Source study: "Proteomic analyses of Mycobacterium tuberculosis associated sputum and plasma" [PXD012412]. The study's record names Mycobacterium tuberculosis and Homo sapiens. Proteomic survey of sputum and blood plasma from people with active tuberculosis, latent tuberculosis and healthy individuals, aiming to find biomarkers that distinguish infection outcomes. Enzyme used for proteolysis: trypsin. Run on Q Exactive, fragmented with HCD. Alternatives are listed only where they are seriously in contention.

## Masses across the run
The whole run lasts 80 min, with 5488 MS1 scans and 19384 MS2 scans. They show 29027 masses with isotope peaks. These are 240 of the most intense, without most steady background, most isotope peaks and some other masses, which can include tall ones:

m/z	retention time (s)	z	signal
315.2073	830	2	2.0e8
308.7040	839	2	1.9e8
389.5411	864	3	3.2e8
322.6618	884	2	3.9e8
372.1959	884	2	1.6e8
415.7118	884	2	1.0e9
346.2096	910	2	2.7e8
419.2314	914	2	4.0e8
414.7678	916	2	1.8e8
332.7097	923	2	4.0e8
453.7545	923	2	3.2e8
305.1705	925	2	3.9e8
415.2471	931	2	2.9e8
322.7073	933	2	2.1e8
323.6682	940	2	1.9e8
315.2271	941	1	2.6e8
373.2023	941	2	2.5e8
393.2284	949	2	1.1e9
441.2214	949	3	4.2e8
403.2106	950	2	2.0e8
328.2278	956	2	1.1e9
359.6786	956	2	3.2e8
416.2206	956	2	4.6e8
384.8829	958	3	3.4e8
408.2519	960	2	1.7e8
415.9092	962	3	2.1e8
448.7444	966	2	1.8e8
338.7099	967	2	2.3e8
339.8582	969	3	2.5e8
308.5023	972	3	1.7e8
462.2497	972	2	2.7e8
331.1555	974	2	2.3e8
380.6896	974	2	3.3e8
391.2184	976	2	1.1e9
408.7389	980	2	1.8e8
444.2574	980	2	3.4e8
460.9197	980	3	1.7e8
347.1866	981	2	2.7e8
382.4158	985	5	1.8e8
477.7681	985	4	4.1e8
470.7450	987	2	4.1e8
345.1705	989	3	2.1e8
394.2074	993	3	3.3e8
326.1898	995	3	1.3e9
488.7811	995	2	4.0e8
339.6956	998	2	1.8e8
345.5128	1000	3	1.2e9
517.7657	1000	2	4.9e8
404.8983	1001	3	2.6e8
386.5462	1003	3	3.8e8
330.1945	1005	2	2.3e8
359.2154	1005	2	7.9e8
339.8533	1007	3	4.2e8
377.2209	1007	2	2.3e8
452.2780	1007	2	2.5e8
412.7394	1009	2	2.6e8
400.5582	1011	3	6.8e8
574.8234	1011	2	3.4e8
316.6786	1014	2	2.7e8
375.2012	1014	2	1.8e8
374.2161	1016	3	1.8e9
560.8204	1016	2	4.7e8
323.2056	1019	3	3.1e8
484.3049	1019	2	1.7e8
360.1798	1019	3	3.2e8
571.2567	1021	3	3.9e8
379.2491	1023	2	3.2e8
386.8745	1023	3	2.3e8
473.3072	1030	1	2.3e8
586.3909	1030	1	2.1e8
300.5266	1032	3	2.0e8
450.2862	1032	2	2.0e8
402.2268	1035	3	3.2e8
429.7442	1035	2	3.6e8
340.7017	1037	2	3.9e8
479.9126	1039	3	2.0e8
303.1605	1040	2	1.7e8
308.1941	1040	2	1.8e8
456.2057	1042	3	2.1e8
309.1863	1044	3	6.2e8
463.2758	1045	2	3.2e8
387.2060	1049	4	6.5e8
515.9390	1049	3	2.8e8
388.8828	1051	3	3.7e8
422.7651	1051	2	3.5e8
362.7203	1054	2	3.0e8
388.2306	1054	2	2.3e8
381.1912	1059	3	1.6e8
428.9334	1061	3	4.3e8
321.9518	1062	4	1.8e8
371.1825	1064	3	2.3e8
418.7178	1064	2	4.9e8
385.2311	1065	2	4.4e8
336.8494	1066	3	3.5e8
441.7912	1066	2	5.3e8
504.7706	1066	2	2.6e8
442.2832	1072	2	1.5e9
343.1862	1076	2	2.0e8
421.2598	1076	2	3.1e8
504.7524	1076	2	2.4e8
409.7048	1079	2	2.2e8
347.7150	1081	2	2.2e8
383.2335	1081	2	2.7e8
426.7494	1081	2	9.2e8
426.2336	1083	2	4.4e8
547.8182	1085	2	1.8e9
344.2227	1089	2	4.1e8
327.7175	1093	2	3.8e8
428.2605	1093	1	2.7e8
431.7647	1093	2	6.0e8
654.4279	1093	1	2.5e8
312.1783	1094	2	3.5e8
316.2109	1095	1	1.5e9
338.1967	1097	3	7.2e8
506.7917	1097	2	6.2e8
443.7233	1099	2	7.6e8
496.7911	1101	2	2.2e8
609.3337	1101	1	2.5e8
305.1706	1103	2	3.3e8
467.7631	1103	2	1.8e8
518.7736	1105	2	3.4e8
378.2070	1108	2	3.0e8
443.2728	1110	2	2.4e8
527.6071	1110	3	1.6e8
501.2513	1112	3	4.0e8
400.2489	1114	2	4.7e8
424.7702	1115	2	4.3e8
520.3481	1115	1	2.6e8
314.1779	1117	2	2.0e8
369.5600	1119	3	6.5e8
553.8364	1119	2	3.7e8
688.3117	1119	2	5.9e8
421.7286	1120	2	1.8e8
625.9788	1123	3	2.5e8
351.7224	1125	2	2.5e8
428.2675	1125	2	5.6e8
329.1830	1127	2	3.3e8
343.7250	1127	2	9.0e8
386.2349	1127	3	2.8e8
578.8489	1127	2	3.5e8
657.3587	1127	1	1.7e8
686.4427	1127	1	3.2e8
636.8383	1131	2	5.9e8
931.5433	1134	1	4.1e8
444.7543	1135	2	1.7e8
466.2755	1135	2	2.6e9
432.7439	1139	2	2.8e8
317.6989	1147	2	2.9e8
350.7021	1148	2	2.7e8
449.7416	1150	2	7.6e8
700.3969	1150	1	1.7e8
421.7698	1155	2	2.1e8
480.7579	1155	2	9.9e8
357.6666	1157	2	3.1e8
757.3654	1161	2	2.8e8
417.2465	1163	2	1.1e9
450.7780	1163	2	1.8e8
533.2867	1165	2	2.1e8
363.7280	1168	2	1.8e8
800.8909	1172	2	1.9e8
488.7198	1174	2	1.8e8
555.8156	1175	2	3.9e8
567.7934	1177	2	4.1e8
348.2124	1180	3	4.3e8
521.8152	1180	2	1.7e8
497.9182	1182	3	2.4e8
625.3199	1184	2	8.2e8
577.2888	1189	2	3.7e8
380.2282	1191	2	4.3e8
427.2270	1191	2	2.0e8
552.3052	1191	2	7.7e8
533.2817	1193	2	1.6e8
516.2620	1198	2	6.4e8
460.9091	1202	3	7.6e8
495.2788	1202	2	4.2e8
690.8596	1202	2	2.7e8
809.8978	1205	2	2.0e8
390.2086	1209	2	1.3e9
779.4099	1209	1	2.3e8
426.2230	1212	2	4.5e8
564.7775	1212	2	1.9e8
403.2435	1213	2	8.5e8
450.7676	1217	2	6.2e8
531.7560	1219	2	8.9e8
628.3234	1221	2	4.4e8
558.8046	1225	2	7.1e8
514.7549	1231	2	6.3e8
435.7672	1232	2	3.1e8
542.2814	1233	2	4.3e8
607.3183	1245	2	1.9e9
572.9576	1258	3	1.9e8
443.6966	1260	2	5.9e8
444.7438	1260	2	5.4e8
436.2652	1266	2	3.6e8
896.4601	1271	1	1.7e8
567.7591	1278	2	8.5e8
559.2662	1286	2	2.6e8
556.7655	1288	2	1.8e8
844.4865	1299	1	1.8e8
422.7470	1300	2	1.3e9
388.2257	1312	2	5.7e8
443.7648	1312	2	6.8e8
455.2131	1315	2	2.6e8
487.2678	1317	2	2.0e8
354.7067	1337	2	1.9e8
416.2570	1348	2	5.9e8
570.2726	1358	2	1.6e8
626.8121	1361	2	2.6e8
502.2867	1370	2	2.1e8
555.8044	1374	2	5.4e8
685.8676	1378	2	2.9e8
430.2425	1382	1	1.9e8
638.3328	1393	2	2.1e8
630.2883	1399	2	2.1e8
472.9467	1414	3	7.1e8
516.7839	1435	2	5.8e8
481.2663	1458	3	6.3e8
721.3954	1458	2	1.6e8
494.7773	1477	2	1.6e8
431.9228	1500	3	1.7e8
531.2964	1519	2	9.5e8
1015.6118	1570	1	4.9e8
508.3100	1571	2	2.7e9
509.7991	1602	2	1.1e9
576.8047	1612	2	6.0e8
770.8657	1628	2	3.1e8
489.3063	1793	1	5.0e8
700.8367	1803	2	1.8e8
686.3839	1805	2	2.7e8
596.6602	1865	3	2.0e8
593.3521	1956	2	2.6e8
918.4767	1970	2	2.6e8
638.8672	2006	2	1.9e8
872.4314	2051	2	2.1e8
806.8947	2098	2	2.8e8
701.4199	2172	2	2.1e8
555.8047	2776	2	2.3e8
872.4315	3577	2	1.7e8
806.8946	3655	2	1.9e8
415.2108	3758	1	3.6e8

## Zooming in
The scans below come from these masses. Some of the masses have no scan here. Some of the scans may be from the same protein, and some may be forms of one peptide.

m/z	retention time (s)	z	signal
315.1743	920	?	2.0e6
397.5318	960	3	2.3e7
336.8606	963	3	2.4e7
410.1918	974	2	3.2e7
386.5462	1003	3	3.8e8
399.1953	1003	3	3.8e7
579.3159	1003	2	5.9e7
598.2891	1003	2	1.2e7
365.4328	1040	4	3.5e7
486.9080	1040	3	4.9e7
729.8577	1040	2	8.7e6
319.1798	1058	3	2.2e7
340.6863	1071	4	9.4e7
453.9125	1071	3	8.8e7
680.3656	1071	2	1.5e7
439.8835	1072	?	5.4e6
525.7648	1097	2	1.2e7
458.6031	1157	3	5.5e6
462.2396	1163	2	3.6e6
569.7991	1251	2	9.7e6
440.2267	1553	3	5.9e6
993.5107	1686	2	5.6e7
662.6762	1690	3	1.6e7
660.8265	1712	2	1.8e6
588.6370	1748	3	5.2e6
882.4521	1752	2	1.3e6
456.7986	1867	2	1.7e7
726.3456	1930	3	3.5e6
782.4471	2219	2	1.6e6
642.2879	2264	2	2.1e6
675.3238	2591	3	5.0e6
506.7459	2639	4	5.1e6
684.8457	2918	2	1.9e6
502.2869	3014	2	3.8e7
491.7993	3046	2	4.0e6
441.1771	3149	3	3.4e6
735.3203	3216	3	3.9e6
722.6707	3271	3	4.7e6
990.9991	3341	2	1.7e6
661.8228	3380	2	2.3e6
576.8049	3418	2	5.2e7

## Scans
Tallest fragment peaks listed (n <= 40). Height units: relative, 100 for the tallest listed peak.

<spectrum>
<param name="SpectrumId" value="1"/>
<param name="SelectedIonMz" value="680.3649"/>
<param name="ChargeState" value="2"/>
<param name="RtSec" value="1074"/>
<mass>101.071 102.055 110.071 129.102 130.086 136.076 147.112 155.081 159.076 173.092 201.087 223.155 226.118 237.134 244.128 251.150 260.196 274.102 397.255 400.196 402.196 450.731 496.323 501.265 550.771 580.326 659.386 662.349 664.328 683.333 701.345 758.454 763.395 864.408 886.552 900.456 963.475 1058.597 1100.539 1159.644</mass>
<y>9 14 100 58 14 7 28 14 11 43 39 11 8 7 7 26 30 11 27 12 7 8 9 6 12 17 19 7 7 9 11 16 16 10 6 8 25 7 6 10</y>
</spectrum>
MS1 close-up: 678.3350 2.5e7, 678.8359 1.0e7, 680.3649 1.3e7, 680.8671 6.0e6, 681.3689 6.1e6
Peak assignments:
  147.112 y1
  260.196 y2
  397.255 y3
  496.323 y4
  659.386 y5
  758.454 y6
  886.552 y7
  1058.597 y9
  1159.644 y10
  580.326 y10^2+
  201.087 b2
  701.345 b7
  864.408 b8
  963.475 b9
  1100.539 b10
  550.771 b10^2+
  129.102 y1-H2O
  130.086 y1-NH3
  683.333 b7-H2O
  173.092 a2
  159.076 TG internal
  223.155 HL-CO internal
  237.134 VH internal
  244.128 DK internal
  251.150 HL internal
  274.102 TGD internal
  400.196 YVH internal
  402.196 TGDK internal
  102.055 immonium E
  110.071 immonium H
  136.076 immonium Y
Sequences that fit:
* AETGDKVYVHLK - confident
Source protein: Ceruloplasmin (CP, P00450)

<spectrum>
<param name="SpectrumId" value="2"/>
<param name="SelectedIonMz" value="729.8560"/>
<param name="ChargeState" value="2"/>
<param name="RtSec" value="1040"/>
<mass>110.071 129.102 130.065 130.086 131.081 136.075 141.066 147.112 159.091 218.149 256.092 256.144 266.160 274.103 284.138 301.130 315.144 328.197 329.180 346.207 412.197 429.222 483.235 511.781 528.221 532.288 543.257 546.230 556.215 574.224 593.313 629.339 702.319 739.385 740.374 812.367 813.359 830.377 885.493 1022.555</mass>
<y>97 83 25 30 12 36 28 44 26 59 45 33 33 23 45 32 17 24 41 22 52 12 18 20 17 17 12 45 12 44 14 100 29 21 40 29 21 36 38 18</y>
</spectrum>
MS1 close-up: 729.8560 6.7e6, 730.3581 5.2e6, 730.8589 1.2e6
Peak assignments:
  147.112 y1
  218.149 y2
  346.207 y3
  532.288 y4
  629.339 y5
  885.493 y7
  1022.555 y8
  511.781 y8^2+
  593.313 y9^2+
  274.103 b3
  574.224 b5
  702.319 b6
  830.377 b7
  129.102 y1-H2O
  130.086 y1-NH3
  328.197 y3-H2O
  329.180 y3-NH3
  740.374 y6-NH3
  141.066 b2-H2O
  256.092 b3-H2O
  556.215 b5-H2O
  812.367 b7-H2O
  813.359 b7-NH3
  131.081 a2
  546.230 a5
  256.144 PW-CO internal
  266.160 HK internal
  284.138 PW internal
  301.130 YH internal
  315.144 WQ internal
  412.197 QPW internal
  429.222 YHK internal
  483.235 PWQA internal
  110.071 immonium H
  136.075 immonium Y
  159.091 immonium W
Sequences that fit:
* GTDYHKQPWQAK - confident
Source protein: Complement factor B (CFB, P00751)

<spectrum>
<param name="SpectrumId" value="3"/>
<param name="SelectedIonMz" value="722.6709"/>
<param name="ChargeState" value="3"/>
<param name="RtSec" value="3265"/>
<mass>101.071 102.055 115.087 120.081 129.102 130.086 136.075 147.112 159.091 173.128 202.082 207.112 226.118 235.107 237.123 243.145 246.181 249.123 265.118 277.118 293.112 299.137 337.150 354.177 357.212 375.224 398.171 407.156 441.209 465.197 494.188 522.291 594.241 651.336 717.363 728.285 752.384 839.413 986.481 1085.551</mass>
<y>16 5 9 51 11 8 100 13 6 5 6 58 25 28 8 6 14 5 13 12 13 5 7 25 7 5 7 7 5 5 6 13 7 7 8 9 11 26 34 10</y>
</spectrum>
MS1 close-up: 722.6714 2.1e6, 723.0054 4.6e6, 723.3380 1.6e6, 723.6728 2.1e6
Peak assignments:
  147.112 y1
  246.181 y2
  375.224 y3
  522.291 y4
  651.336 y5
  752.384 y6
  839.413 y7
  986.481 y8
  1085.551 y9
  235.107 b2
  398.171 b3
  728.285 b6
  129.102 y1-H2O
  130.086 y1-NH3
  357.212 y3-H2O
  207.112 a2
  202.082 NS internal
  226.118 PQ internal
  249.123 EF-CO internal
  265.118 YE-CO internal
  277.118 EF internal
  293.112 YE internal
  299.137 NSP internal
  354.177 PQQ internal
  407.156 YEN internal
  441.209 SPQQ internal
  465.197 FSTE internal
  494.188 YENS internal
  101.071 immonium Q
  102.055 immonium E
  120.081 immonium F
  136.075 immonium Y
Sequences that fit:
* AYYENSPQQVFSTEFEVK - confident
Source protein: Complement C3 (C3, P01024)

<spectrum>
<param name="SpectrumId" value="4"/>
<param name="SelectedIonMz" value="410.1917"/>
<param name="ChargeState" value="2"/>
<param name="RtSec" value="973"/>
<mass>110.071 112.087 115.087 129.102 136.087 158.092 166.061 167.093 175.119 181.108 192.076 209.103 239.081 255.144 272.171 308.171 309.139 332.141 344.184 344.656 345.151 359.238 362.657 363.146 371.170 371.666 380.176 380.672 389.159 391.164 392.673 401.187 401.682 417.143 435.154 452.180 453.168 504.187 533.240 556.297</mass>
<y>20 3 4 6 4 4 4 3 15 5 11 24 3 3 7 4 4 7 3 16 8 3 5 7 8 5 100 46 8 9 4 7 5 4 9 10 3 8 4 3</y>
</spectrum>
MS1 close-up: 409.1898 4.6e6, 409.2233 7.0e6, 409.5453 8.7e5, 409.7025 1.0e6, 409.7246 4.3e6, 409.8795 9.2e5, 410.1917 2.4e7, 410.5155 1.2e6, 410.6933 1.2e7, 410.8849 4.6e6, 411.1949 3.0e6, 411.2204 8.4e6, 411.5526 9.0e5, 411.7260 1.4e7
Peak assignments:
  175.119 y1
  359.238 y3
  209.103 b2
  308.171 b3
  158.092 y1-NH3
  181.108 a2
  401.187 precursor-H2O^2+
  401.682 precursor-NH3^2+
  110.071 immonium H
  112.087 immonium R-NH3
Sequences that fit:
* AHVDALR + a calcium ion in place of two protons (+37.947 Da) (site open) - probable
Source protein: Apolipoprotein A-I (APOA1, P02647)

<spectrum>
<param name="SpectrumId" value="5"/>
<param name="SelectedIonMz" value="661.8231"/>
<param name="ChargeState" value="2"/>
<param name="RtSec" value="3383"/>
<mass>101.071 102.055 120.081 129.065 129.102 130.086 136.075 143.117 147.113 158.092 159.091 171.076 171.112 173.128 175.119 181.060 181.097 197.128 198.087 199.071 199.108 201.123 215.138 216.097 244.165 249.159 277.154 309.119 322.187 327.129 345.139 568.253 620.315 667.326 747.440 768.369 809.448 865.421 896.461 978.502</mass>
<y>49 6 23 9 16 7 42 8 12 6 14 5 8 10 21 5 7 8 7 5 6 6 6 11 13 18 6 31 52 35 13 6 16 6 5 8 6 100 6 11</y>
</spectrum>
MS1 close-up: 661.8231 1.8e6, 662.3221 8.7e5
Peak assignments:
  175.119 y1
  322.187 y2
  568.253 y4
  667.326 y5
  768.369 y6
  865.421 y7
  978.502 y8
  345.139 b3
  158.092 y1-NH3
  199.071 b2-H2O
  327.129 b3-H2O
  102.055 a1
  171.112 PT-CO internal
  173.128 TV-CO internal
  181.097 PT-H2O internal
  198.087 SQ-H2O internal
  199.108 PT internal
  201.123 TV internal
  216.097 SQ internal
  101.071 immonium Q
  120.081 immonium F
Sequences that fit:
* ESQLPTVMDFR - confident
Source protein: Apolipoprotein B-100 (APOB, P04114)

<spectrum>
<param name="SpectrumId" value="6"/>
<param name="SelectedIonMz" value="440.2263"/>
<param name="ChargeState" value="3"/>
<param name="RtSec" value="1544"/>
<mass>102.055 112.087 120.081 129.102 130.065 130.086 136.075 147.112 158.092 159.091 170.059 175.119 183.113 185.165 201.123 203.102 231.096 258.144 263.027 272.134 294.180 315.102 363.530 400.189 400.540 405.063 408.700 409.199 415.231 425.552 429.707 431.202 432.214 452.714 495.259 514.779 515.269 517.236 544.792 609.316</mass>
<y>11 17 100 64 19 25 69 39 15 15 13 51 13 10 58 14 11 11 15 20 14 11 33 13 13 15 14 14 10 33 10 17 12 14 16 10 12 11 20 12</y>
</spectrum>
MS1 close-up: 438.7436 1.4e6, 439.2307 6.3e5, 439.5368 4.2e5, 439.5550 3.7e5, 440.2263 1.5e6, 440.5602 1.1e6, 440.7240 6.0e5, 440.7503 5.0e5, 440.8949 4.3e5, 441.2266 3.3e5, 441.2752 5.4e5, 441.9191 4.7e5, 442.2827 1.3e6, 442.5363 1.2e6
Peak assignments:
  175.119 y1
  495.259 y8^2+
  544.792 y9^2+
  363.530 y9^3+
  609.316 y10^2+
  231.096 b2
  158.092 y1-NH3
  272.134 y2-NH3
  429.707 y7-H2O^2+
  203.102 a2
  102.055 immonium E
  112.087 immonium R-NH3
Sequences that fit:
* TEVIPPLIENR, carrying a calcium ion in place of two protons (+37.947 Da) at an undetermined site - unlikely
Source protein: Apolipoprotein B-100 (APOB, P04114), if the peptide is right

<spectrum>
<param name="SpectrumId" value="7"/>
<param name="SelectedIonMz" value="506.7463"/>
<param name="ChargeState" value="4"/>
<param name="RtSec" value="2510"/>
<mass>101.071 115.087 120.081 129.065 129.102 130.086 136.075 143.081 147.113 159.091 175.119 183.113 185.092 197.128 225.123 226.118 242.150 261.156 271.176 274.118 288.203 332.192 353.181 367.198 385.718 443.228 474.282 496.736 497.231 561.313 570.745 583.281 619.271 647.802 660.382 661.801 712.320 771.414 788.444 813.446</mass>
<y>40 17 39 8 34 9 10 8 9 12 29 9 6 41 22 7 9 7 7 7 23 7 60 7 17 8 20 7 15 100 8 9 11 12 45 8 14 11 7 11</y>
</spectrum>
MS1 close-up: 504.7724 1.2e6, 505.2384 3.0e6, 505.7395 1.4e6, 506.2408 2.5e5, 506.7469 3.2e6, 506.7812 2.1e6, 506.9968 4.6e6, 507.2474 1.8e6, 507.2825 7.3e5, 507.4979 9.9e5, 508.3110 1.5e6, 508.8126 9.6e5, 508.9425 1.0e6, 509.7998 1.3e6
Peak assignments:
  147.113 y1
  261.156 y2
  332.192 y3
  570.745 y10^2+
  619.271 y11^2+
  143.081 b2
  129.102 y1-H2O
  130.086 y1-NH3
  443.228 y4-NH3
  115.087 a2
  101.071 immonium Q
  120.081 immonium F
Sequences that fit:
* AAPSVTLFPPSSEELQANK, carrying a calcium ion in place of two protons (+37.947 Da) at an undetermined site - possible
Source protein: Immunoglobulin lambda constant 2 (IGLC2, P0DOY2) (or a close relative), if the peptide is right

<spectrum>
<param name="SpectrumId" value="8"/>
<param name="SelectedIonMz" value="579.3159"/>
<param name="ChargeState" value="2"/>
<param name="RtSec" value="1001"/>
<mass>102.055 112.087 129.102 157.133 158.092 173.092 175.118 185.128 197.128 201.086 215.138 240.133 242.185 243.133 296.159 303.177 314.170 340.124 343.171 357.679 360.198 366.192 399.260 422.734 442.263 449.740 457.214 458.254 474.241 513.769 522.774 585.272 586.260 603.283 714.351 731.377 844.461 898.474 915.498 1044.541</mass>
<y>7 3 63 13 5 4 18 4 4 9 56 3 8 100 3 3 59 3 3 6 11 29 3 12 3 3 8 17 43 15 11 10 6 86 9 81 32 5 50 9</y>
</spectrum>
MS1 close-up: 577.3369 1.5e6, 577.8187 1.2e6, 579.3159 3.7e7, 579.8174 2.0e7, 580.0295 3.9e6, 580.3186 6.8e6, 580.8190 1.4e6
Peak assignments:
  175.118 y1
  303.177 y3
  360.198 y4
  474.241 y5
  603.283 y6
  731.377 y7
  366.192 y7^2+
  844.461 y8
  422.734 y8^2+
  915.498 y9
  458.254 y9^2+
  1044.541 y10
  522.774 y10^2+
  243.133 b2
  314.170 b3
  158.092 y1-NH3
  343.171 y4-NH3
  457.214 y5-NH3
  585.272 y6-H2O
  586.260 y6-NH3
  714.351 y7-NH3
  357.679 y7-NH3^2+
  898.474 y9-NH3
  449.740 y9-NH3^2+
  513.769 y10-H2O^2+
  296.159 b3-H2O
  215.138 a2
  157.133 AL-CO internal
  173.092 EA-CO internal
  185.128 AL internal
  201.086 EA internal
  242.185 LK internal
  442.263 EALK internal
  102.055 immonium E
  112.087 immonium R-NH3
Sequences that fit:
* LEALKENGGAR - confident
Source protein: Apolipoprotein A-I (APOA1, P02647)

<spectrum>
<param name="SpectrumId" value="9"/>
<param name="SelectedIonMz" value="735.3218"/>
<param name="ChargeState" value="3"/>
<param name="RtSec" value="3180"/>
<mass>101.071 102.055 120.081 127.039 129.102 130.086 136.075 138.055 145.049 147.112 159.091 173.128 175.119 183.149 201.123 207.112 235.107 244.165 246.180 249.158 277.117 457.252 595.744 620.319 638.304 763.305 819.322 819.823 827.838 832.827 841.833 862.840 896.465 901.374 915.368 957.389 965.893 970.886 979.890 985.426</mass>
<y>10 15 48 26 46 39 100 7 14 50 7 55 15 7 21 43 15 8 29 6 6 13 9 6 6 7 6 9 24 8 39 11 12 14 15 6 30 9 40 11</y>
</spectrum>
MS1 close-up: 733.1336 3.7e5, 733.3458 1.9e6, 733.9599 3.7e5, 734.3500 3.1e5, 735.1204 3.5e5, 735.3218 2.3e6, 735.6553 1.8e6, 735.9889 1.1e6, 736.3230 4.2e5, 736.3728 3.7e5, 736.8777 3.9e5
Peak assignments: no assignments
Sequences that fit: no reliable match

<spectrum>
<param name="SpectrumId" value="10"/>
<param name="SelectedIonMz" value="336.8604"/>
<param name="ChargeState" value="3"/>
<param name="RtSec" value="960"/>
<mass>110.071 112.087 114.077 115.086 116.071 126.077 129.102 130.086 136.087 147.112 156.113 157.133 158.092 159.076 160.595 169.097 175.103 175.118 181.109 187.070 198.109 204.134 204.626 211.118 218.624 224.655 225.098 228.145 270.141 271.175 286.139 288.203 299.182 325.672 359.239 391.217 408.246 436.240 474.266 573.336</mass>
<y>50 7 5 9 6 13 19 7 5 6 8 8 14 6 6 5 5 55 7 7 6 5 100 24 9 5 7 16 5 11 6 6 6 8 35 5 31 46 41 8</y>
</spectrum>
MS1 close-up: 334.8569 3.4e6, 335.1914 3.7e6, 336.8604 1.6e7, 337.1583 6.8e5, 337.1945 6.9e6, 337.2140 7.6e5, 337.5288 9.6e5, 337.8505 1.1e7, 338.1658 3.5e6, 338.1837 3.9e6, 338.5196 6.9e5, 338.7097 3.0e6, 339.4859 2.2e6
Peak assignments:
  175.118 y1
  288.203 y2
  359.239 y3
  474.266 y4
  573.336 y5
  391.217 y7^2+
  228.145 b2
  299.182 b3
  436.240 b4
  218.624 b4^2+
  325.672 b6^2+
  158.092 y1-NH3
  271.175 y2-NH3
  211.118 b2-NH3
  408.246 a4
  159.076 DA-CO internal
  187.070 DA internal
  286.139 VDA internal
  110.071 immonium H
  112.087 immonium R-NH3
Sequences that fit:
* ARAHVDALR - confident
Source protein: Apolipoprotein A-I (APOA1, P02647)

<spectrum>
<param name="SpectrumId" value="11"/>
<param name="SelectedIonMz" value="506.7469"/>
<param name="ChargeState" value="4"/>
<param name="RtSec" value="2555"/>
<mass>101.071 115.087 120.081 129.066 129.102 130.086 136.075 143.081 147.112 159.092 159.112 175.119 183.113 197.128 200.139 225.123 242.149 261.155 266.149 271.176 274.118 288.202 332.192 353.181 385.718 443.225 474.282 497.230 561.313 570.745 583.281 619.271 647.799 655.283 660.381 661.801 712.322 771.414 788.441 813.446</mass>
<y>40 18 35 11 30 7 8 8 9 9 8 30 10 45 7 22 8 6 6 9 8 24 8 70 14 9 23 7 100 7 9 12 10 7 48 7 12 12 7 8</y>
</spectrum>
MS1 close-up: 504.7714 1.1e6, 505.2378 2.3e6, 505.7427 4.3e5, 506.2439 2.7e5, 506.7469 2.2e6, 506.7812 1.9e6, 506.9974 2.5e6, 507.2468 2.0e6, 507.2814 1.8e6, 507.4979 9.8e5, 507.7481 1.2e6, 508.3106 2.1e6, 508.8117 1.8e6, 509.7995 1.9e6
Peak assignments:
  147.112 y1
  261.155 y2
  332.192 y3
  570.745 y10^2+
  619.271 y11^2+
  143.081 b2
  129.102 y1-H2O
  130.086 y1-NH3
  443.225 y4-NH3
  115.087 a2
  101.071 immonium Q
  120.081 immonium F
Sequences that fit:
* AAPSVTLFPPSSEELQANK plus a potassium ion in place of a proton (+37.956 Da), site not determined - possible
Source protein: Immunoglobulin lambda constant 2 (IGLC2, P0DOY2) (or a close relative), if the peptide is right

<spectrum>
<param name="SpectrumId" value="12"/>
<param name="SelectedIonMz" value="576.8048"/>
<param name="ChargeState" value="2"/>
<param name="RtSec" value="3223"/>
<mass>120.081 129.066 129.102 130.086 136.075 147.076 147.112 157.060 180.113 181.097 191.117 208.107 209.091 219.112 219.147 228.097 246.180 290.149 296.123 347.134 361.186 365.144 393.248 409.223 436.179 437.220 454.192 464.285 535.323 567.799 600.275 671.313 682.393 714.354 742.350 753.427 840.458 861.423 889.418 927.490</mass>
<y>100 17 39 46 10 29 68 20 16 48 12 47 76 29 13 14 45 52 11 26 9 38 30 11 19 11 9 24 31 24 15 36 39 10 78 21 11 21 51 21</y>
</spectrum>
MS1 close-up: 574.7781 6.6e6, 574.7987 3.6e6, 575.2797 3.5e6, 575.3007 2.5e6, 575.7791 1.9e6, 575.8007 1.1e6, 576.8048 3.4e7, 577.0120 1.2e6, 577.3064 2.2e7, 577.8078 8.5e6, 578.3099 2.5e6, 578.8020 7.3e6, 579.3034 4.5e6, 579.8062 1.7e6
Peak assignments:
  147.112 y1
  246.180 y2
  393.248 y3
  464.285 y4
  535.323 y5
  682.393 y6
  753.427 y7
  840.458 y8
  927.490 y9
  129.102 y1-H2O
  130.086 y1-NH3
  208.107 b2-H2O
  209.091 b2-NH3
  296.123 b3-NH3
  454.192 b5-NH3
  600.275 b6-H2O
  671.313 b7-H2O
  742.350 b8-H2O
  889.418 b9-H2O
  567.799 precursor-H2O^2+
  191.117 AF-CO internal
  219.112 AF internal
  290.149 AFA internal
  361.186 AFAA internal
  437.220 FAAF internal
  120.081 immonium F
Sequences that fit:
* QPSSAFAAFVK - confident
Source protein: Complement C3 (C3, P01024)

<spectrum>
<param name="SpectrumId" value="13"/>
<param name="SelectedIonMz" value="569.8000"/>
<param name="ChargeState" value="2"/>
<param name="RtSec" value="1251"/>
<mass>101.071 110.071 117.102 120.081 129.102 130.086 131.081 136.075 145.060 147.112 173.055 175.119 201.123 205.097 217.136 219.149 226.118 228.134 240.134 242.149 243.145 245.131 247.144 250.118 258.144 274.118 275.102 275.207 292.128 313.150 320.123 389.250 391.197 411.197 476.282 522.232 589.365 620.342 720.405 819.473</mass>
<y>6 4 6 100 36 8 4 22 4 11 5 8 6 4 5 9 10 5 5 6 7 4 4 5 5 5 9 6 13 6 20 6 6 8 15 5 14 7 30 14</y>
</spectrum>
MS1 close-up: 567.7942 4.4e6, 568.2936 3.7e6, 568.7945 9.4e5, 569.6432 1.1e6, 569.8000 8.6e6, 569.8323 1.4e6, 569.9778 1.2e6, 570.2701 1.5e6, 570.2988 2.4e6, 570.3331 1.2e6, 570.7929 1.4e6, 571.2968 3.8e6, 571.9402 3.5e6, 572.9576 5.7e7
Peak assignments:
  147.112 y1
  275.207 y2
  389.250 y3
  476.282 y4
  589.365 y5
  720.405 y6
  819.473 y7
  173.055 b2
  320.123 b3
  129.102 y1-H2O
  130.086 y1-NH3
  145.060 a2
  292.128 a3
  201.123 LS internal
  205.097 GF internal
  217.136 ML-CO internal
  219.149 FV-CO internal
  243.145 NK internal
  245.131 ML internal
  247.144 FV internal
  120.081 immonium F
Sequences that fit:
* N[Deamidated]GFVMLSNKK - confident
Source protein: Vitamin K-dependent protein S (PROS1, P07225)

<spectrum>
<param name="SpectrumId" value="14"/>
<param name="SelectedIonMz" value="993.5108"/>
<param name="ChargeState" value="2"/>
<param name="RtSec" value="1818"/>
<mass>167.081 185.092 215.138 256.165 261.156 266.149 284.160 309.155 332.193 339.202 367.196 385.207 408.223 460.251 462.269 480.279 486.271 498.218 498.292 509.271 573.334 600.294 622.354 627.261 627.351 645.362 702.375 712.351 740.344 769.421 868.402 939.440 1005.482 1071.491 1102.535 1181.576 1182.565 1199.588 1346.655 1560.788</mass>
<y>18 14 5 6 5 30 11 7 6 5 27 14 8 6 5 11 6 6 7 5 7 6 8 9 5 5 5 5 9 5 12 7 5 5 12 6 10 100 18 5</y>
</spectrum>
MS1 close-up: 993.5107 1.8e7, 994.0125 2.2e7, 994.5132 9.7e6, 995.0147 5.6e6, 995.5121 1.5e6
Peak assignments:
  261.156 y2
  332.193 y3
  460.251 y4
  573.334 y5
  702.375 y6
  1005.482 y9
  1102.535 y10
  1199.588 y11
  600.294 y11^2+
  1346.655 y12
  1560.788 y14
  1181.576 y11-H2O
  1182.565 y11-NH3
  309.155 b4-H2O
  408.223 b5-H2O
  509.271 b6-H2O
  622.354 b7-H2O
  769.421 b8-H2O
  167.081 PS-H2O internal
  185.092 PS internal
  215.138 TL internal
  266.149 PSV-H2O internal
  284.160 PSV internal
  385.207 PSVT internal
  498.218 PPSSE internal
  498.292 PSVTL internal
  627.261 PPSSEE internal
  645.362 PSVTLF internal
Sequences that fit:
* AAPSVTLFPPSSEELQANK - confident
Source protein: Immunoglobulin lambda constant 2 (IGLC2, P0DOY2) (or a close relative)

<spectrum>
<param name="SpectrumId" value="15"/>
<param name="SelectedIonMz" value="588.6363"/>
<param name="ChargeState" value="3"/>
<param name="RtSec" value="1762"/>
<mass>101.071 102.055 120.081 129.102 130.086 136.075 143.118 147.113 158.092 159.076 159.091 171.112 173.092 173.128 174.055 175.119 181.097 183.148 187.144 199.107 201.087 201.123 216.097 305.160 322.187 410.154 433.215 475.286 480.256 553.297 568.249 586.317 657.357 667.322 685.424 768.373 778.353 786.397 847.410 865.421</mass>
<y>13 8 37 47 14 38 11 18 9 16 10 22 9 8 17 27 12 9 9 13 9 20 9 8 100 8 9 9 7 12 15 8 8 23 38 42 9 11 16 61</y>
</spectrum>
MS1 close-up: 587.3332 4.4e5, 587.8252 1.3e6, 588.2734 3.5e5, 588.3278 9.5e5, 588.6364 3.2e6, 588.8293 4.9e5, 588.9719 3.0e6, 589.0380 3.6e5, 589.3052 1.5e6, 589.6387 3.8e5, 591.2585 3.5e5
Compared with scan 5, this peptide measures about 441.26 Da heavier. Shared peaks include that scan's y1, y2, y4, y5, y6 and y7. Shifted by that mass: that scan's b3 to 786.397 (b7 here).
Peak assignments:
  175.119 y1
  322.187 y2
  568.249 y4
  667.322 y5
  768.373 y6
  865.421 y7
  433.215 y7^2+
  201.087 b2
  786.397 b7
  158.092 y1-NH3
  305.160 y2-NH3
  847.410 y7-H2O
  553.297 b5-H2O
  102.055 a1
  173.092 a2
  171.112 PT-CO internal
  173.128 TV-CO internal
  181.097 PT-H2O internal
  199.107 PT internal
  201.123 TV internal
  216.097 SQ internal
  101.071 immonium Q
  120.081 immonium F
Sequences that fit:
* EALKESQLPTVMDFR - confident
Source protein: Apolipoprotein B-100 (APOB, P04114)

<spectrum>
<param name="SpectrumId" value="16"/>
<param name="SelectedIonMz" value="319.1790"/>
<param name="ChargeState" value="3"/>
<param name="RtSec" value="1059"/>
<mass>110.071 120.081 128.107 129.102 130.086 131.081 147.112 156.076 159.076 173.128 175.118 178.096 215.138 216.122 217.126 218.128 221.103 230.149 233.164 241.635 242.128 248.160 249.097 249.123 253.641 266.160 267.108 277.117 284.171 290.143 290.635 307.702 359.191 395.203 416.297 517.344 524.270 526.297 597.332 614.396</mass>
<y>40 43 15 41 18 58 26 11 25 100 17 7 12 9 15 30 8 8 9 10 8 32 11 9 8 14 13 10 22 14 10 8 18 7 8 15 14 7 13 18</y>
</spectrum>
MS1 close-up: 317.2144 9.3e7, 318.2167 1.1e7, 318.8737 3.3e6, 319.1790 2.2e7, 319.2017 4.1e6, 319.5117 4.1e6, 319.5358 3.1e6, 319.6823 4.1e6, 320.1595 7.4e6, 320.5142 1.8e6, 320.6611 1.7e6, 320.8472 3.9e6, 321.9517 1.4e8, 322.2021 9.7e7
Peak assignments:
  147.112 y1
  284.171 y2
  526.297 y4
  597.332 y5
  359.191 b4
  129.102 y1-H2O
  130.086 y1-NH3
  266.160 y2-H2O
  395.203 y3-H2O
  173.128 a2
  110.071 immonium H
Sequences that fit:
* SISAALEHK - confident
Source protein: Apolipoprotein B-100 (APOB, P04114)

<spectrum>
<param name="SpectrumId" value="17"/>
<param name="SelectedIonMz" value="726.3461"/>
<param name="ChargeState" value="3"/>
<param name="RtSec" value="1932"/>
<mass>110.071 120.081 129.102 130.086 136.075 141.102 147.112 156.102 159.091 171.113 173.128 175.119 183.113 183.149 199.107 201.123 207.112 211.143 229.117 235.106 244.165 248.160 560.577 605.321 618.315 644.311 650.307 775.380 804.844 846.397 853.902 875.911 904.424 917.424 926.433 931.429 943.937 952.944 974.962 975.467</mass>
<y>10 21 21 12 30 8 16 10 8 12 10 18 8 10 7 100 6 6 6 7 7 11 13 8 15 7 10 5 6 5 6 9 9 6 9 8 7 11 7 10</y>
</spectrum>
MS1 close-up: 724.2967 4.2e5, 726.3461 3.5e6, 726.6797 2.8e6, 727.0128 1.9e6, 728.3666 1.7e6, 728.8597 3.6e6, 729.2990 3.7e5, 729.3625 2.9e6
Peak assignments:
  147.112 y1
  248.160 y2
  775.380 y13^2+
  875.911 y15^2+
  926.433 y16^2+
  974.962 y17^2+
  650.307 y17^3+
  229.117 b2
  129.102 y1-H2O
  130.086 y1-NH3
  917.424 y16-H2O^2+
  201.123 a2
  110.071 immonium H
  975.467 y17^2+ isotope
Sequences that fit:
* DIPTNSPELEETLTHTITK plus a calcium ion in place of two protons (+37.947 Da), site not determined - possible
Source protein: Kininogen-1 (KNG1, P01042), if the peptide is right

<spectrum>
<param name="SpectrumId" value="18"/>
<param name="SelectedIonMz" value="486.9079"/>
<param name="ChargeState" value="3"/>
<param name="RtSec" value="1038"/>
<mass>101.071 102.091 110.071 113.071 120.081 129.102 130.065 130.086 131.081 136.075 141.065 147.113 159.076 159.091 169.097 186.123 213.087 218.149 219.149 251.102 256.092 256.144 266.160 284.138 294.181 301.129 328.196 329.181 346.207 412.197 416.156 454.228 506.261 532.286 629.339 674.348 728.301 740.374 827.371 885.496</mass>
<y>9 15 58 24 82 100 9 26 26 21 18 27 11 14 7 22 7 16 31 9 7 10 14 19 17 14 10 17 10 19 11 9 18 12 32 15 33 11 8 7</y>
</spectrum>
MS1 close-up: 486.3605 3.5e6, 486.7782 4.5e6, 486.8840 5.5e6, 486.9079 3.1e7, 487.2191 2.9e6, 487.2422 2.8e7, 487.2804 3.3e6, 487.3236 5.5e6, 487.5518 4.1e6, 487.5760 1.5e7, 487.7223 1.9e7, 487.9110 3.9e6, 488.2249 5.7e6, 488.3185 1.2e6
The same neutral mass as scan 2, in a different charge state and at about the same time. The peaks in common include scan 2's y1, y2, y3, y4, y5 and y7.
Peak assignments:
  147.113 y1
  218.149 y2
  346.207 y3
  532.286 y4
  629.339 y5
  885.496 y7
  159.076 b2
  129.102 y1-H2O
  130.086 y1-NH3
  328.196 y3-H2O
  329.181 y3-NH3
  740.374 y6-NH3
  141.065 b2-H2O
  256.092 b3-H2O
  131.081 a2
  412.197 QPW internal
  416.156 DYH internal
  101.071 immonium Q
  110.071 immonium H
  136.075 immonium Y
  159.091 immonium W
Sequences that fit:
* GTDYHKQPWQAK - confident
Source protein: Complement factor B (CFB, P00751)

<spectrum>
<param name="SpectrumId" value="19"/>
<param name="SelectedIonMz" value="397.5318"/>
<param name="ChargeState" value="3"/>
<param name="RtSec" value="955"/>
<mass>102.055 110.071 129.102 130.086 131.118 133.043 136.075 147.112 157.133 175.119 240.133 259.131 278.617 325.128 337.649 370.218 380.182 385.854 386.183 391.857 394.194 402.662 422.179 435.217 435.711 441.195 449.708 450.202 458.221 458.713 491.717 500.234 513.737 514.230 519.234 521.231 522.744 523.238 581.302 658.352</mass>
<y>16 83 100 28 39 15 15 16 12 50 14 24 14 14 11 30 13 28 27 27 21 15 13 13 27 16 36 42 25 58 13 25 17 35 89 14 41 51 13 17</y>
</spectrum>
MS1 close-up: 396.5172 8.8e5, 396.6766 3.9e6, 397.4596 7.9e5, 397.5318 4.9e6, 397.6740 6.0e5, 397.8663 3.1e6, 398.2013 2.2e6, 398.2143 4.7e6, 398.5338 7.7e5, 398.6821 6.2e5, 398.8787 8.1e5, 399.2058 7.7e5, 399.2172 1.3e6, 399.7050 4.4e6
Peak assignments:
  147.112 y1
  337.649 b5^2+
  394.194 b6^2+
  458.221 b7^2+
  522.744 b8^2+
  129.102 y1-H2O
  130.086 y1-NH3
  259.131 y2-NH3
  402.662 y6-NH3^2+
  458.713 y7-H2O^2+
  240.133 b2-NH3
  449.708 b7-NH3^2+
  513.737 b8-H2O^2+
  514.230 b8-NH3^2+
  391.857 precursor-NH3^3+
  102.055 immonium E
  110.071 immonium H
Sequences that fit:
* QKLHELQEK and a calcium ion in place of two protons (+37.947 Da), position not fixed by the fragments - probable
Source protein: Apolipoprotein A-I (APOA1, P02647)

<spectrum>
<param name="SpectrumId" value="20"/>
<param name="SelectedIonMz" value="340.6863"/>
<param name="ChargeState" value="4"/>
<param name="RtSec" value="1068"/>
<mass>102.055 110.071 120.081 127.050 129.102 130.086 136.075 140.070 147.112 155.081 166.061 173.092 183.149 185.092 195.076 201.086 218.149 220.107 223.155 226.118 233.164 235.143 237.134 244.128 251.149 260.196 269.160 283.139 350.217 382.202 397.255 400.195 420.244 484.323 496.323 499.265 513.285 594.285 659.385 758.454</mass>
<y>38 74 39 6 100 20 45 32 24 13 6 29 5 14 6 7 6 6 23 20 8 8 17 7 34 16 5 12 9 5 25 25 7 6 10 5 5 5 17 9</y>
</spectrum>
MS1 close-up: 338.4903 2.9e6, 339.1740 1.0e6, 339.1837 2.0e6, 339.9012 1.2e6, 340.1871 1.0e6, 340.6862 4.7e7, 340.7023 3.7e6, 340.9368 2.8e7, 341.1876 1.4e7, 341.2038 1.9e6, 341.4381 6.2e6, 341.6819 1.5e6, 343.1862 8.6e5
The same neutral mass as scan 1, at another charge and at about the same time. Shared peaks include that scan's b2, y1, y2, y3, y4, y5 and y6.
Peak assignments:
  147.112 y1
  260.196 y2
  397.255 y3
  496.323 y4
  659.385 y5
  758.454 y6
  201.086 b2
  129.102 y1-H2O
  130.086 y1-NH3
  173.092 a2
  350.217 VHL internal
  400.195 YVH internal
  499.265 VYVH internal
  102.055 immonium E
  110.071 immonium H
  136.075 immonium Y
Sequences that fit:
* AETGDKVYVHLK - confident
Source protein: Ceruloplasmin (CP, P00450)

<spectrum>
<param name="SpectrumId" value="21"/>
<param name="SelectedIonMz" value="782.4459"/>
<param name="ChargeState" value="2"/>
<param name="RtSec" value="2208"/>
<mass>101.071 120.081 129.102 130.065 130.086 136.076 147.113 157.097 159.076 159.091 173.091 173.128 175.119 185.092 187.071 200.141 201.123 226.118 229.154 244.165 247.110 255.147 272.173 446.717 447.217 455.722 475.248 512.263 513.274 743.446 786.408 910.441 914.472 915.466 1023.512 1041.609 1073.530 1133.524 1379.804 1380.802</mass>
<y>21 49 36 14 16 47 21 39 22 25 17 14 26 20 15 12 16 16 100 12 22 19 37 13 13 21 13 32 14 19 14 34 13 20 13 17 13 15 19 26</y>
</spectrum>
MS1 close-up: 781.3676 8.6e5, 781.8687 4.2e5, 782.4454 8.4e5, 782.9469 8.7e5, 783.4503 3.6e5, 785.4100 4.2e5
Peak assignments:
  175.119 y1
  743.446 y7
  1041.609 y10
  1379.804 y13
  185.092 b2
  157.097 a2
  101.071 immonium Q
  1380.802 y13 isotope
Sequences that fit:
* SPPQLALNPSALLSR - unlikely
Source protein: Fetuin-B (FETUB, Q9UGM5), if the peptide is right

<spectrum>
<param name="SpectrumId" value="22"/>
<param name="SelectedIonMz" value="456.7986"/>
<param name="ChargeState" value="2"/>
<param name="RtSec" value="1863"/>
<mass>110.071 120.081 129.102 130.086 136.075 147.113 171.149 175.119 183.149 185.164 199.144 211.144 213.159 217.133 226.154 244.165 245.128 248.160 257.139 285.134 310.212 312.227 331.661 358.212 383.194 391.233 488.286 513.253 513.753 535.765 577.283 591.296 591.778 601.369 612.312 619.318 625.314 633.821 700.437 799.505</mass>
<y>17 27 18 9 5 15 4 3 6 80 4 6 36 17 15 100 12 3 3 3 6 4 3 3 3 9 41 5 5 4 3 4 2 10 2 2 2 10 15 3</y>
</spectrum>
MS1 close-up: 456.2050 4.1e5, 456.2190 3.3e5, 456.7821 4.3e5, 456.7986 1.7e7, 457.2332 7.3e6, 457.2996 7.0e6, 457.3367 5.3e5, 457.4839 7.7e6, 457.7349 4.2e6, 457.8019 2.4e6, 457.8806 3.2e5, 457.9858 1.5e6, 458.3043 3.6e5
Peak assignments:
  147.113 y1
  244.165 y2
  391.233 y3
  488.286 y4
  601.369 y5
  700.437 y6
  799.505 y7
  213.159 b2
  312.227 b3
  129.102 y1-H2O
  130.086 y1-NH3
  226.154 y2-H2O
  185.164 a2
  171.149 VV-CO internal
  183.149 LP-CO internal
  199.144 VV internal
  211.144 LP internal
  217.133 PF-CO internal
  245.128 PF internal
  310.212 VLP internal
  358.212 LPF internal
  120.081 immonium F
Sequences that fit:
* LVVLPFPK - confident
Source protein: Fetuin-B (FETUB, Q9UGM5)

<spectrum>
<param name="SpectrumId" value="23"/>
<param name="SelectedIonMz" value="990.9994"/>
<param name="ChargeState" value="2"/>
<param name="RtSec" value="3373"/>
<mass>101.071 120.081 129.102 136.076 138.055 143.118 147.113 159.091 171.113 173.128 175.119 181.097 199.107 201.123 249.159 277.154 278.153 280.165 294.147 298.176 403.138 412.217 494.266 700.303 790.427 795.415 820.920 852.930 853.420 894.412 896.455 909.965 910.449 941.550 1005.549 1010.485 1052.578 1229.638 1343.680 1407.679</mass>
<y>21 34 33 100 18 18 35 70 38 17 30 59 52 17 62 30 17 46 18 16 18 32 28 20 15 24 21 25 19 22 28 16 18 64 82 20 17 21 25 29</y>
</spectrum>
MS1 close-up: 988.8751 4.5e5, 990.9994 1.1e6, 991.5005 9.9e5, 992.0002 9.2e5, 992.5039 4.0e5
Peak assignments:
  147.113 y1
  294.147 y2
  494.266 y4
  795.415 y7
  1005.549 y9
  1407.679 y12
  852.930 y15^2+
  277.154 b2
  129.102 y1-H2O
  941.550 y9-CH4SO
  1229.638 y11-CH4SO
  1343.680 y12-CH4SO
  249.159 a2
  280.165 PTV-H2O internal
  298.176 PTV internal
  403.138 NC[Carbamidomethyl]Q internal
  412.217 PTVN internal
  101.071 immonium Q
  136.076 immonium Y
Sequences that fit:
* IYPTVNC[Carbamidomethyl]QPLGMISLM[Oxidation]K - likely
* IYPTVNC[Carbamidomethyl]QPLGM[Oxidation]ISLMK - unlikely
Source protein: Kininogen-1 (KNG1, P01042)

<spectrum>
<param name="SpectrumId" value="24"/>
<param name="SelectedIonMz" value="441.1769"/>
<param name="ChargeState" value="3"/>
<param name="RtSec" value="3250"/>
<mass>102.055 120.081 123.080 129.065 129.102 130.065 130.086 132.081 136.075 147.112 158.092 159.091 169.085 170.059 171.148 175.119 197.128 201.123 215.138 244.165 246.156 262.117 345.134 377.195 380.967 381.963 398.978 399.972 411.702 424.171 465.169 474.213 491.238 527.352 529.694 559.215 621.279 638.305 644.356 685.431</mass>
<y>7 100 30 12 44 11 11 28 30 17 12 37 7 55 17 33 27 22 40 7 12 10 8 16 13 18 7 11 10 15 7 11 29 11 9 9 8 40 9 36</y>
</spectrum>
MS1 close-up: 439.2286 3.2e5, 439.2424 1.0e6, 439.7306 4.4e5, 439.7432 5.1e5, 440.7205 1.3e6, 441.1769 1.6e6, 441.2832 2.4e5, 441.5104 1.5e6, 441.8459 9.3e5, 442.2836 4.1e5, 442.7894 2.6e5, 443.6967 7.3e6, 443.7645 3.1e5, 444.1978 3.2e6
Peak assignments: no assignments
Sequences that fit: not identified

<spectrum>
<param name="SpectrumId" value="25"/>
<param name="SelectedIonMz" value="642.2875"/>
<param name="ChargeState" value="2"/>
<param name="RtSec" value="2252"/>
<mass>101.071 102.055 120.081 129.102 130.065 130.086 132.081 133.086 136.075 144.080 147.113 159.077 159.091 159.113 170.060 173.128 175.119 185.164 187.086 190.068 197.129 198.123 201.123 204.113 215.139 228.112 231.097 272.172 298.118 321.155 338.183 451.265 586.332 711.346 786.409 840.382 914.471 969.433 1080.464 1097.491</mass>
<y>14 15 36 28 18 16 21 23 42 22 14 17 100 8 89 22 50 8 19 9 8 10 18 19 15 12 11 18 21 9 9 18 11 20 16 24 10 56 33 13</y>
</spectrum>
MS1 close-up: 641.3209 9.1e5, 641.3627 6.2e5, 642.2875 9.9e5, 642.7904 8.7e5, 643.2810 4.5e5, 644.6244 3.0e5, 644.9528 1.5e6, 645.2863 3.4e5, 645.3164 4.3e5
Peak assignments:
  175.119 y1
  338.183 y2
  451.265 y3
  711.346 y5
  969.433 y7
  1097.491 y8
  321.155 y2-NH3
  1080.464 y8-NH3
  298.118 b2-NH3
  101.071 immonium Q
  102.055 immonium E
  136.075 immonium Y
  159.091 immonium W
Sequences that fit:
* WQEEMELYR - confident
Source protein: Apolipoprotein A-I (APOA1, P02647)

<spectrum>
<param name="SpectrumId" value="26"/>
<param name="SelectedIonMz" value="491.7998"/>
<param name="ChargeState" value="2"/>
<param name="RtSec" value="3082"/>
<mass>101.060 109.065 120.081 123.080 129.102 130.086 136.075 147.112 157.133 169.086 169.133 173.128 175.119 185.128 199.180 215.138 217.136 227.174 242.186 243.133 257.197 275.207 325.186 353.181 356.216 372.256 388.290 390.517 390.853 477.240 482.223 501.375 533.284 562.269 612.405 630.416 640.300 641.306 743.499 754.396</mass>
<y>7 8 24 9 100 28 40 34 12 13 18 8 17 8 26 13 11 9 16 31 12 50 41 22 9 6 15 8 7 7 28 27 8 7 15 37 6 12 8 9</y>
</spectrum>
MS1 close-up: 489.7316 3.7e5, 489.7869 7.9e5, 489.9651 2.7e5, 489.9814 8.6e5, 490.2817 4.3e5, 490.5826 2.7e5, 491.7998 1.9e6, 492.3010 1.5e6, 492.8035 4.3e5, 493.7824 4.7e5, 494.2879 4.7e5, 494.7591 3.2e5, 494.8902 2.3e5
Peak assignments:
  147.112 y1
  275.207 y2
  388.290 y3
  501.375 y4
  630.416 y5
  743.499 y6
  372.256 y6^2+
  353.181 b4
  482.223 b5
  129.102 y1-H2O
  130.086 y1-NH3
  257.197 y2-H2O
  612.405 y5-H2O
  325.186 a4
  356.216 LEL internal
Sequences that fit:
* [Gln->pyro-Glu]-QGALELIKK - confident
Source protein: Complement C3 (C3, P01024)

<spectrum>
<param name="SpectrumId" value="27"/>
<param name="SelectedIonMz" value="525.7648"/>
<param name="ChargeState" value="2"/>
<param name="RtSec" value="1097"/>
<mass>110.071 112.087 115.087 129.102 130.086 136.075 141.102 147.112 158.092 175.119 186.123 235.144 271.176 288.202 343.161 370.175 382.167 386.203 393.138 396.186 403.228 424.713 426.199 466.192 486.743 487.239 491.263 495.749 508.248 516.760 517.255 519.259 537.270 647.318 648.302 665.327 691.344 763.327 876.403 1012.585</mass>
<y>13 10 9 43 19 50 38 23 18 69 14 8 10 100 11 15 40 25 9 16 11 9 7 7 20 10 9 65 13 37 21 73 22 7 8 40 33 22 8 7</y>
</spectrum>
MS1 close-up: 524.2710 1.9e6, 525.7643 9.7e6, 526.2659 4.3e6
Peak assignments:
  175.119 y1
  665.327 y5
  426.199 y7^2+
  271.176 b3
  386.203 b4
  876.403 b8
  158.092 y1-NH3
  519.259 y4-NH3
  647.318 y5-H2O
  648.302 y5-NH3
  763.327 y6-NH3
  382.167 y6-NH3^2+
  516.760 precursor-H2O^2+
  517.255 precursor-NH3^2+
  112.087 immonium R-NH3
Sequences that fit:
* KAADEDVFR - likely
Source protein: Probable helicase senataxin (SETX, Q7Z333), if the peptide is right

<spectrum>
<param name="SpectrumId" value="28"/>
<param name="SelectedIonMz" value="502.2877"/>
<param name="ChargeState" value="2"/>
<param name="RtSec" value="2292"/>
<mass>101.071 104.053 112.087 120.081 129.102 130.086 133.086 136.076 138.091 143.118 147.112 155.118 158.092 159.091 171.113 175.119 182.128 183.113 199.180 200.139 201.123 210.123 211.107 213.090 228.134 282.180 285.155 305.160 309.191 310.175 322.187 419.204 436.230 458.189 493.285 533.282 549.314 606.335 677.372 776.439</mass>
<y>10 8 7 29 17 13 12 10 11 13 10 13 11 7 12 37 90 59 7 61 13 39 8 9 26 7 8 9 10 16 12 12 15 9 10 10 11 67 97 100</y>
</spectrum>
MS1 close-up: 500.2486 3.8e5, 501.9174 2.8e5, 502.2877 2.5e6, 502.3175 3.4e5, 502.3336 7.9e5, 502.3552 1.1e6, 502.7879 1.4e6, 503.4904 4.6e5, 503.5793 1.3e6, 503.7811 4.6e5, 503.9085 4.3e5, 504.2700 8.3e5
Peak assignments:
  175.119 y1
  322.187 y2
  436.230 y3
  549.314 y4
  606.335 y5
  677.372 y6
  776.439 y7
  228.134 b2
  158.092 y1-NH3
  305.160 y2-NH3
  419.204 y3-NH3
  210.123 b2-H2O
  211.107 b2-NH3
  309.191 b3-H2O
  310.175 b3-NH3
  101.071 a1
  200.139 a2
  493.285 precursor-H2O^2+
  143.118 VA-CO internal
  171.113 VA internal
  285.155 GLN internal
  112.087 immonium R-NH3
  120.081 immonium F
Sequences that fit:
* QVVAGLNFR - confident
Source protein: Kininogen-1 (KNG1, P01042)

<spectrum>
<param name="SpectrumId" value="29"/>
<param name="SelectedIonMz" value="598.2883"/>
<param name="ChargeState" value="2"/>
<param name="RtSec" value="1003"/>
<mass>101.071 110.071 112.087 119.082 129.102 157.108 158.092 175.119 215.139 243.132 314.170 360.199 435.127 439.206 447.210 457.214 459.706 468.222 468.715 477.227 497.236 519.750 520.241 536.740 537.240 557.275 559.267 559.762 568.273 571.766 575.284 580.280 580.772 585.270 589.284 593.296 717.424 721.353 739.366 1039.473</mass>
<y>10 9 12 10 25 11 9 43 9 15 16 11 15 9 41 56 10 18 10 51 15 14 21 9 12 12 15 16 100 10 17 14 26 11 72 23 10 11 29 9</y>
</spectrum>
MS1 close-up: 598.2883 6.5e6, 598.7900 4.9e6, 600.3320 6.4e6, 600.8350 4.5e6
Against scan 8, the neutral mass is about 37.94 Da heavier. Shared peaks include scan 8's b2, b3, y1 and y4. Moved by the same mass, divided by the ion's charge: that scan's y9^2+ to 477.227.
Peak assignments:
  175.119 y1
  360.199 y4
  477.227 y9^2+
  243.132 b2
  314.170 b3
  447.210 b8^2+
  157.108 y1-H2O
  158.092 y1-NH3
  457.214 y5-NH3
  468.222 y9-H2O^2+
  468.715 y9-NH3^2+
  215.139 a2
  589.284 precursor-H2O^2+
  112.087 immonium R-NH3
Sequences that fit:
* LEALKENGGAR plus a calcium ion in place of two protons (+37.947 Da), site not determined - probable
Source protein: Apolipoprotein A-I (APOA1, P02647)

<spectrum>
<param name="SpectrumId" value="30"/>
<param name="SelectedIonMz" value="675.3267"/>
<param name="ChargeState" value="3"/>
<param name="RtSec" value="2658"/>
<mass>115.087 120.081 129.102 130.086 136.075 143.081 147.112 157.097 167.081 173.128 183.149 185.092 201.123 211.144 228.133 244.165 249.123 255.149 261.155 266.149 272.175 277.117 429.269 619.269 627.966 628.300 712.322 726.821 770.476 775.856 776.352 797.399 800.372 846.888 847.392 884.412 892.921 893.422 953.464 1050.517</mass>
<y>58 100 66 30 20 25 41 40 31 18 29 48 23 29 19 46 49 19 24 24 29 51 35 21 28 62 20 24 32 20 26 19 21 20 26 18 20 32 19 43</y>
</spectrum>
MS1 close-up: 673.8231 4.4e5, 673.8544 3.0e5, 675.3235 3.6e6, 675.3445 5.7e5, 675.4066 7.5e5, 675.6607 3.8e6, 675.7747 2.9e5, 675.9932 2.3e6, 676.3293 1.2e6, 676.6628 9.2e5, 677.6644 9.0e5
Peak assignments:
  147.112 y1
  261.155 y2
  619.269 y11^2+
  892.921 y16^2+
  627.966 y17^3+
  143.081 b2
  129.102 y1-H2O
  130.086 y1-NH3
  884.412 y16-NH3^2+
  115.087 a2
  120.081 immonium F
  628.300 y17^3+ isotope
  893.422 y16^2+ isotope
Sequences that fit:
* AAPSVTLFPPSSEELQANK, carrying a potassium ion in place of a proton (+37.956 Da) at an undetermined site - possible
Source protein: Immunoglobulin lambda constant 2 (IGLC2, P0DOY2) (or a close relative), if the peptide is right

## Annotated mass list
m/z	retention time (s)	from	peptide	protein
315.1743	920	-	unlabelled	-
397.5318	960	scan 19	QKLHELQEK and a calcium ion in place of two protons (+37.947 Da), position not fixed by the fragments	APOA1
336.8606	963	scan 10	ARAHVDALR	APOA1
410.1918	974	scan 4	AHVDALR, carrying a calcium ion in place of two protons (+37.947 Da) at an undetermined site	APOA1
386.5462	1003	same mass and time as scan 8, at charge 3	LEALKENGGAR	APOA1
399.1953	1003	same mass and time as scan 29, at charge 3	LEALKENGGAR with a calcium ion in place of two protons (+37.947 Da) (unlocalised)	APOA1
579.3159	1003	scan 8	LEALKENGGAR	APOA1
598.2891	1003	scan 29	LEALKENGGAR + a calcium ion in place of two protons (+37.947 Da) (site open)	APOA1
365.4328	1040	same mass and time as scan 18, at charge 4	GTDYHKQPWQAK	CFB
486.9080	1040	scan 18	GTDYHKQPWQAK	CFB
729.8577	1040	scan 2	GTDYHKQPWQAK	CFB
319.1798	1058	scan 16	SISAALEHK	APOB
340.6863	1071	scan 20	AETGDKVYVHLK	CP
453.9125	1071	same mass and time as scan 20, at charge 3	AETGDKVYVHLK	CP
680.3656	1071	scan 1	AETGDKVYVHLK	CP
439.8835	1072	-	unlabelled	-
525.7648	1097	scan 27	KAADEDVFR (uncertain)	SETX, if the peptide is right
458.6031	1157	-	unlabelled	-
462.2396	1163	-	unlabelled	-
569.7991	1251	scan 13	N[Deamidated]GFVMLSNKK	PROS1
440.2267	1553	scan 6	TEVIPPLIENR with a calcium ion in place of two protons (+37.947 Da) (unlocalised) (only a guess)	APOB, if the peptide is right
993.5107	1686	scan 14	AAPSVTLFPPSSEELQANK	IGLC2 (or a close relative)
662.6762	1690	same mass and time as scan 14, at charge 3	AAPSVTLFPPSSEELQANK	IGLC2 (or a close relative)
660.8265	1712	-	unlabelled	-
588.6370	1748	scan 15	EALKESQLPTVMDFR	APOB
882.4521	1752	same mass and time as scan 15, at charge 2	EALKESQLPTVMDFR	APOB
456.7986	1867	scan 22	LVVLPFPK	FETUB
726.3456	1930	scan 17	DIPTNSPELEETLTHTITK with a calcium ion in place of two protons (+37.947 Da) (unlocalised) (only a guess)	KNG1, if the peptide is right
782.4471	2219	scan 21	SPPQLALNPSALLSR (only a guess)	FETUB, if the peptide is right
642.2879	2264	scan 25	WQEEMELYR	APOA1
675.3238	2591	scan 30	AAPSVTLFPPSSEELQANK with a potassium ion in place of a proton (+37.956 Da); the site is not settled (only a guess)	IGLC2 (or a close relative), if the peptide is right
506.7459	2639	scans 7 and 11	AAPSVTLFPPSSEELQANK with a potassium ion in place of a proton (+37.956 Da) (unlocalised) (only a guess)	IGLC2 (or a close relative), if the peptide is right
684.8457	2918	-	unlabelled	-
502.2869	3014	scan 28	QVVAGLNFR	KNG1
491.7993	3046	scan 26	[Gln->pyro-Glu]-QGALELIKK	C3
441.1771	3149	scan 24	unlabelled	-
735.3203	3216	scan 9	unlabelled	-
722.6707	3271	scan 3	AYYENSPQQVFSTEFEVK	C3
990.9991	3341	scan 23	IYPTVNC[Carbamidomethyl]QPLGMISLM[Oxidation]K (site uncertain)	KNG1
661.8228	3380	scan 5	ESQLPTVMDFR	APOB
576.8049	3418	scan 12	QPSSAFAAFVK	C3

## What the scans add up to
- Scans 3, 12 and 26: 3 peptides of Complement C3 (C3, P01024). These scans cover residues 208-225, 1043-1051 and 1061-1071 of its 1663 residues.
- Scans 4, 8, 10, 19, 25 and 29: 5 peptides of Apolipoprotein A-I (APOA1, P02647). These scans cover residues 132-140, 156-164, 176-184 and 202-212 of its 267 residues.
- Scans 5, 15 and 16: 3 peptides of Apolipoprotein B-100 (APOB, P04114). These scans cover residues 617-631 and 1959-1967 of its 4563 residues. Scan 6 may belong here too.
- Scans 23 and 28: 2 peptides of Kininogen-1 (KNG1, P01042). These scans cover residues 188-196 and 364-380 of its 644 residues. Scan 17 may belong here too.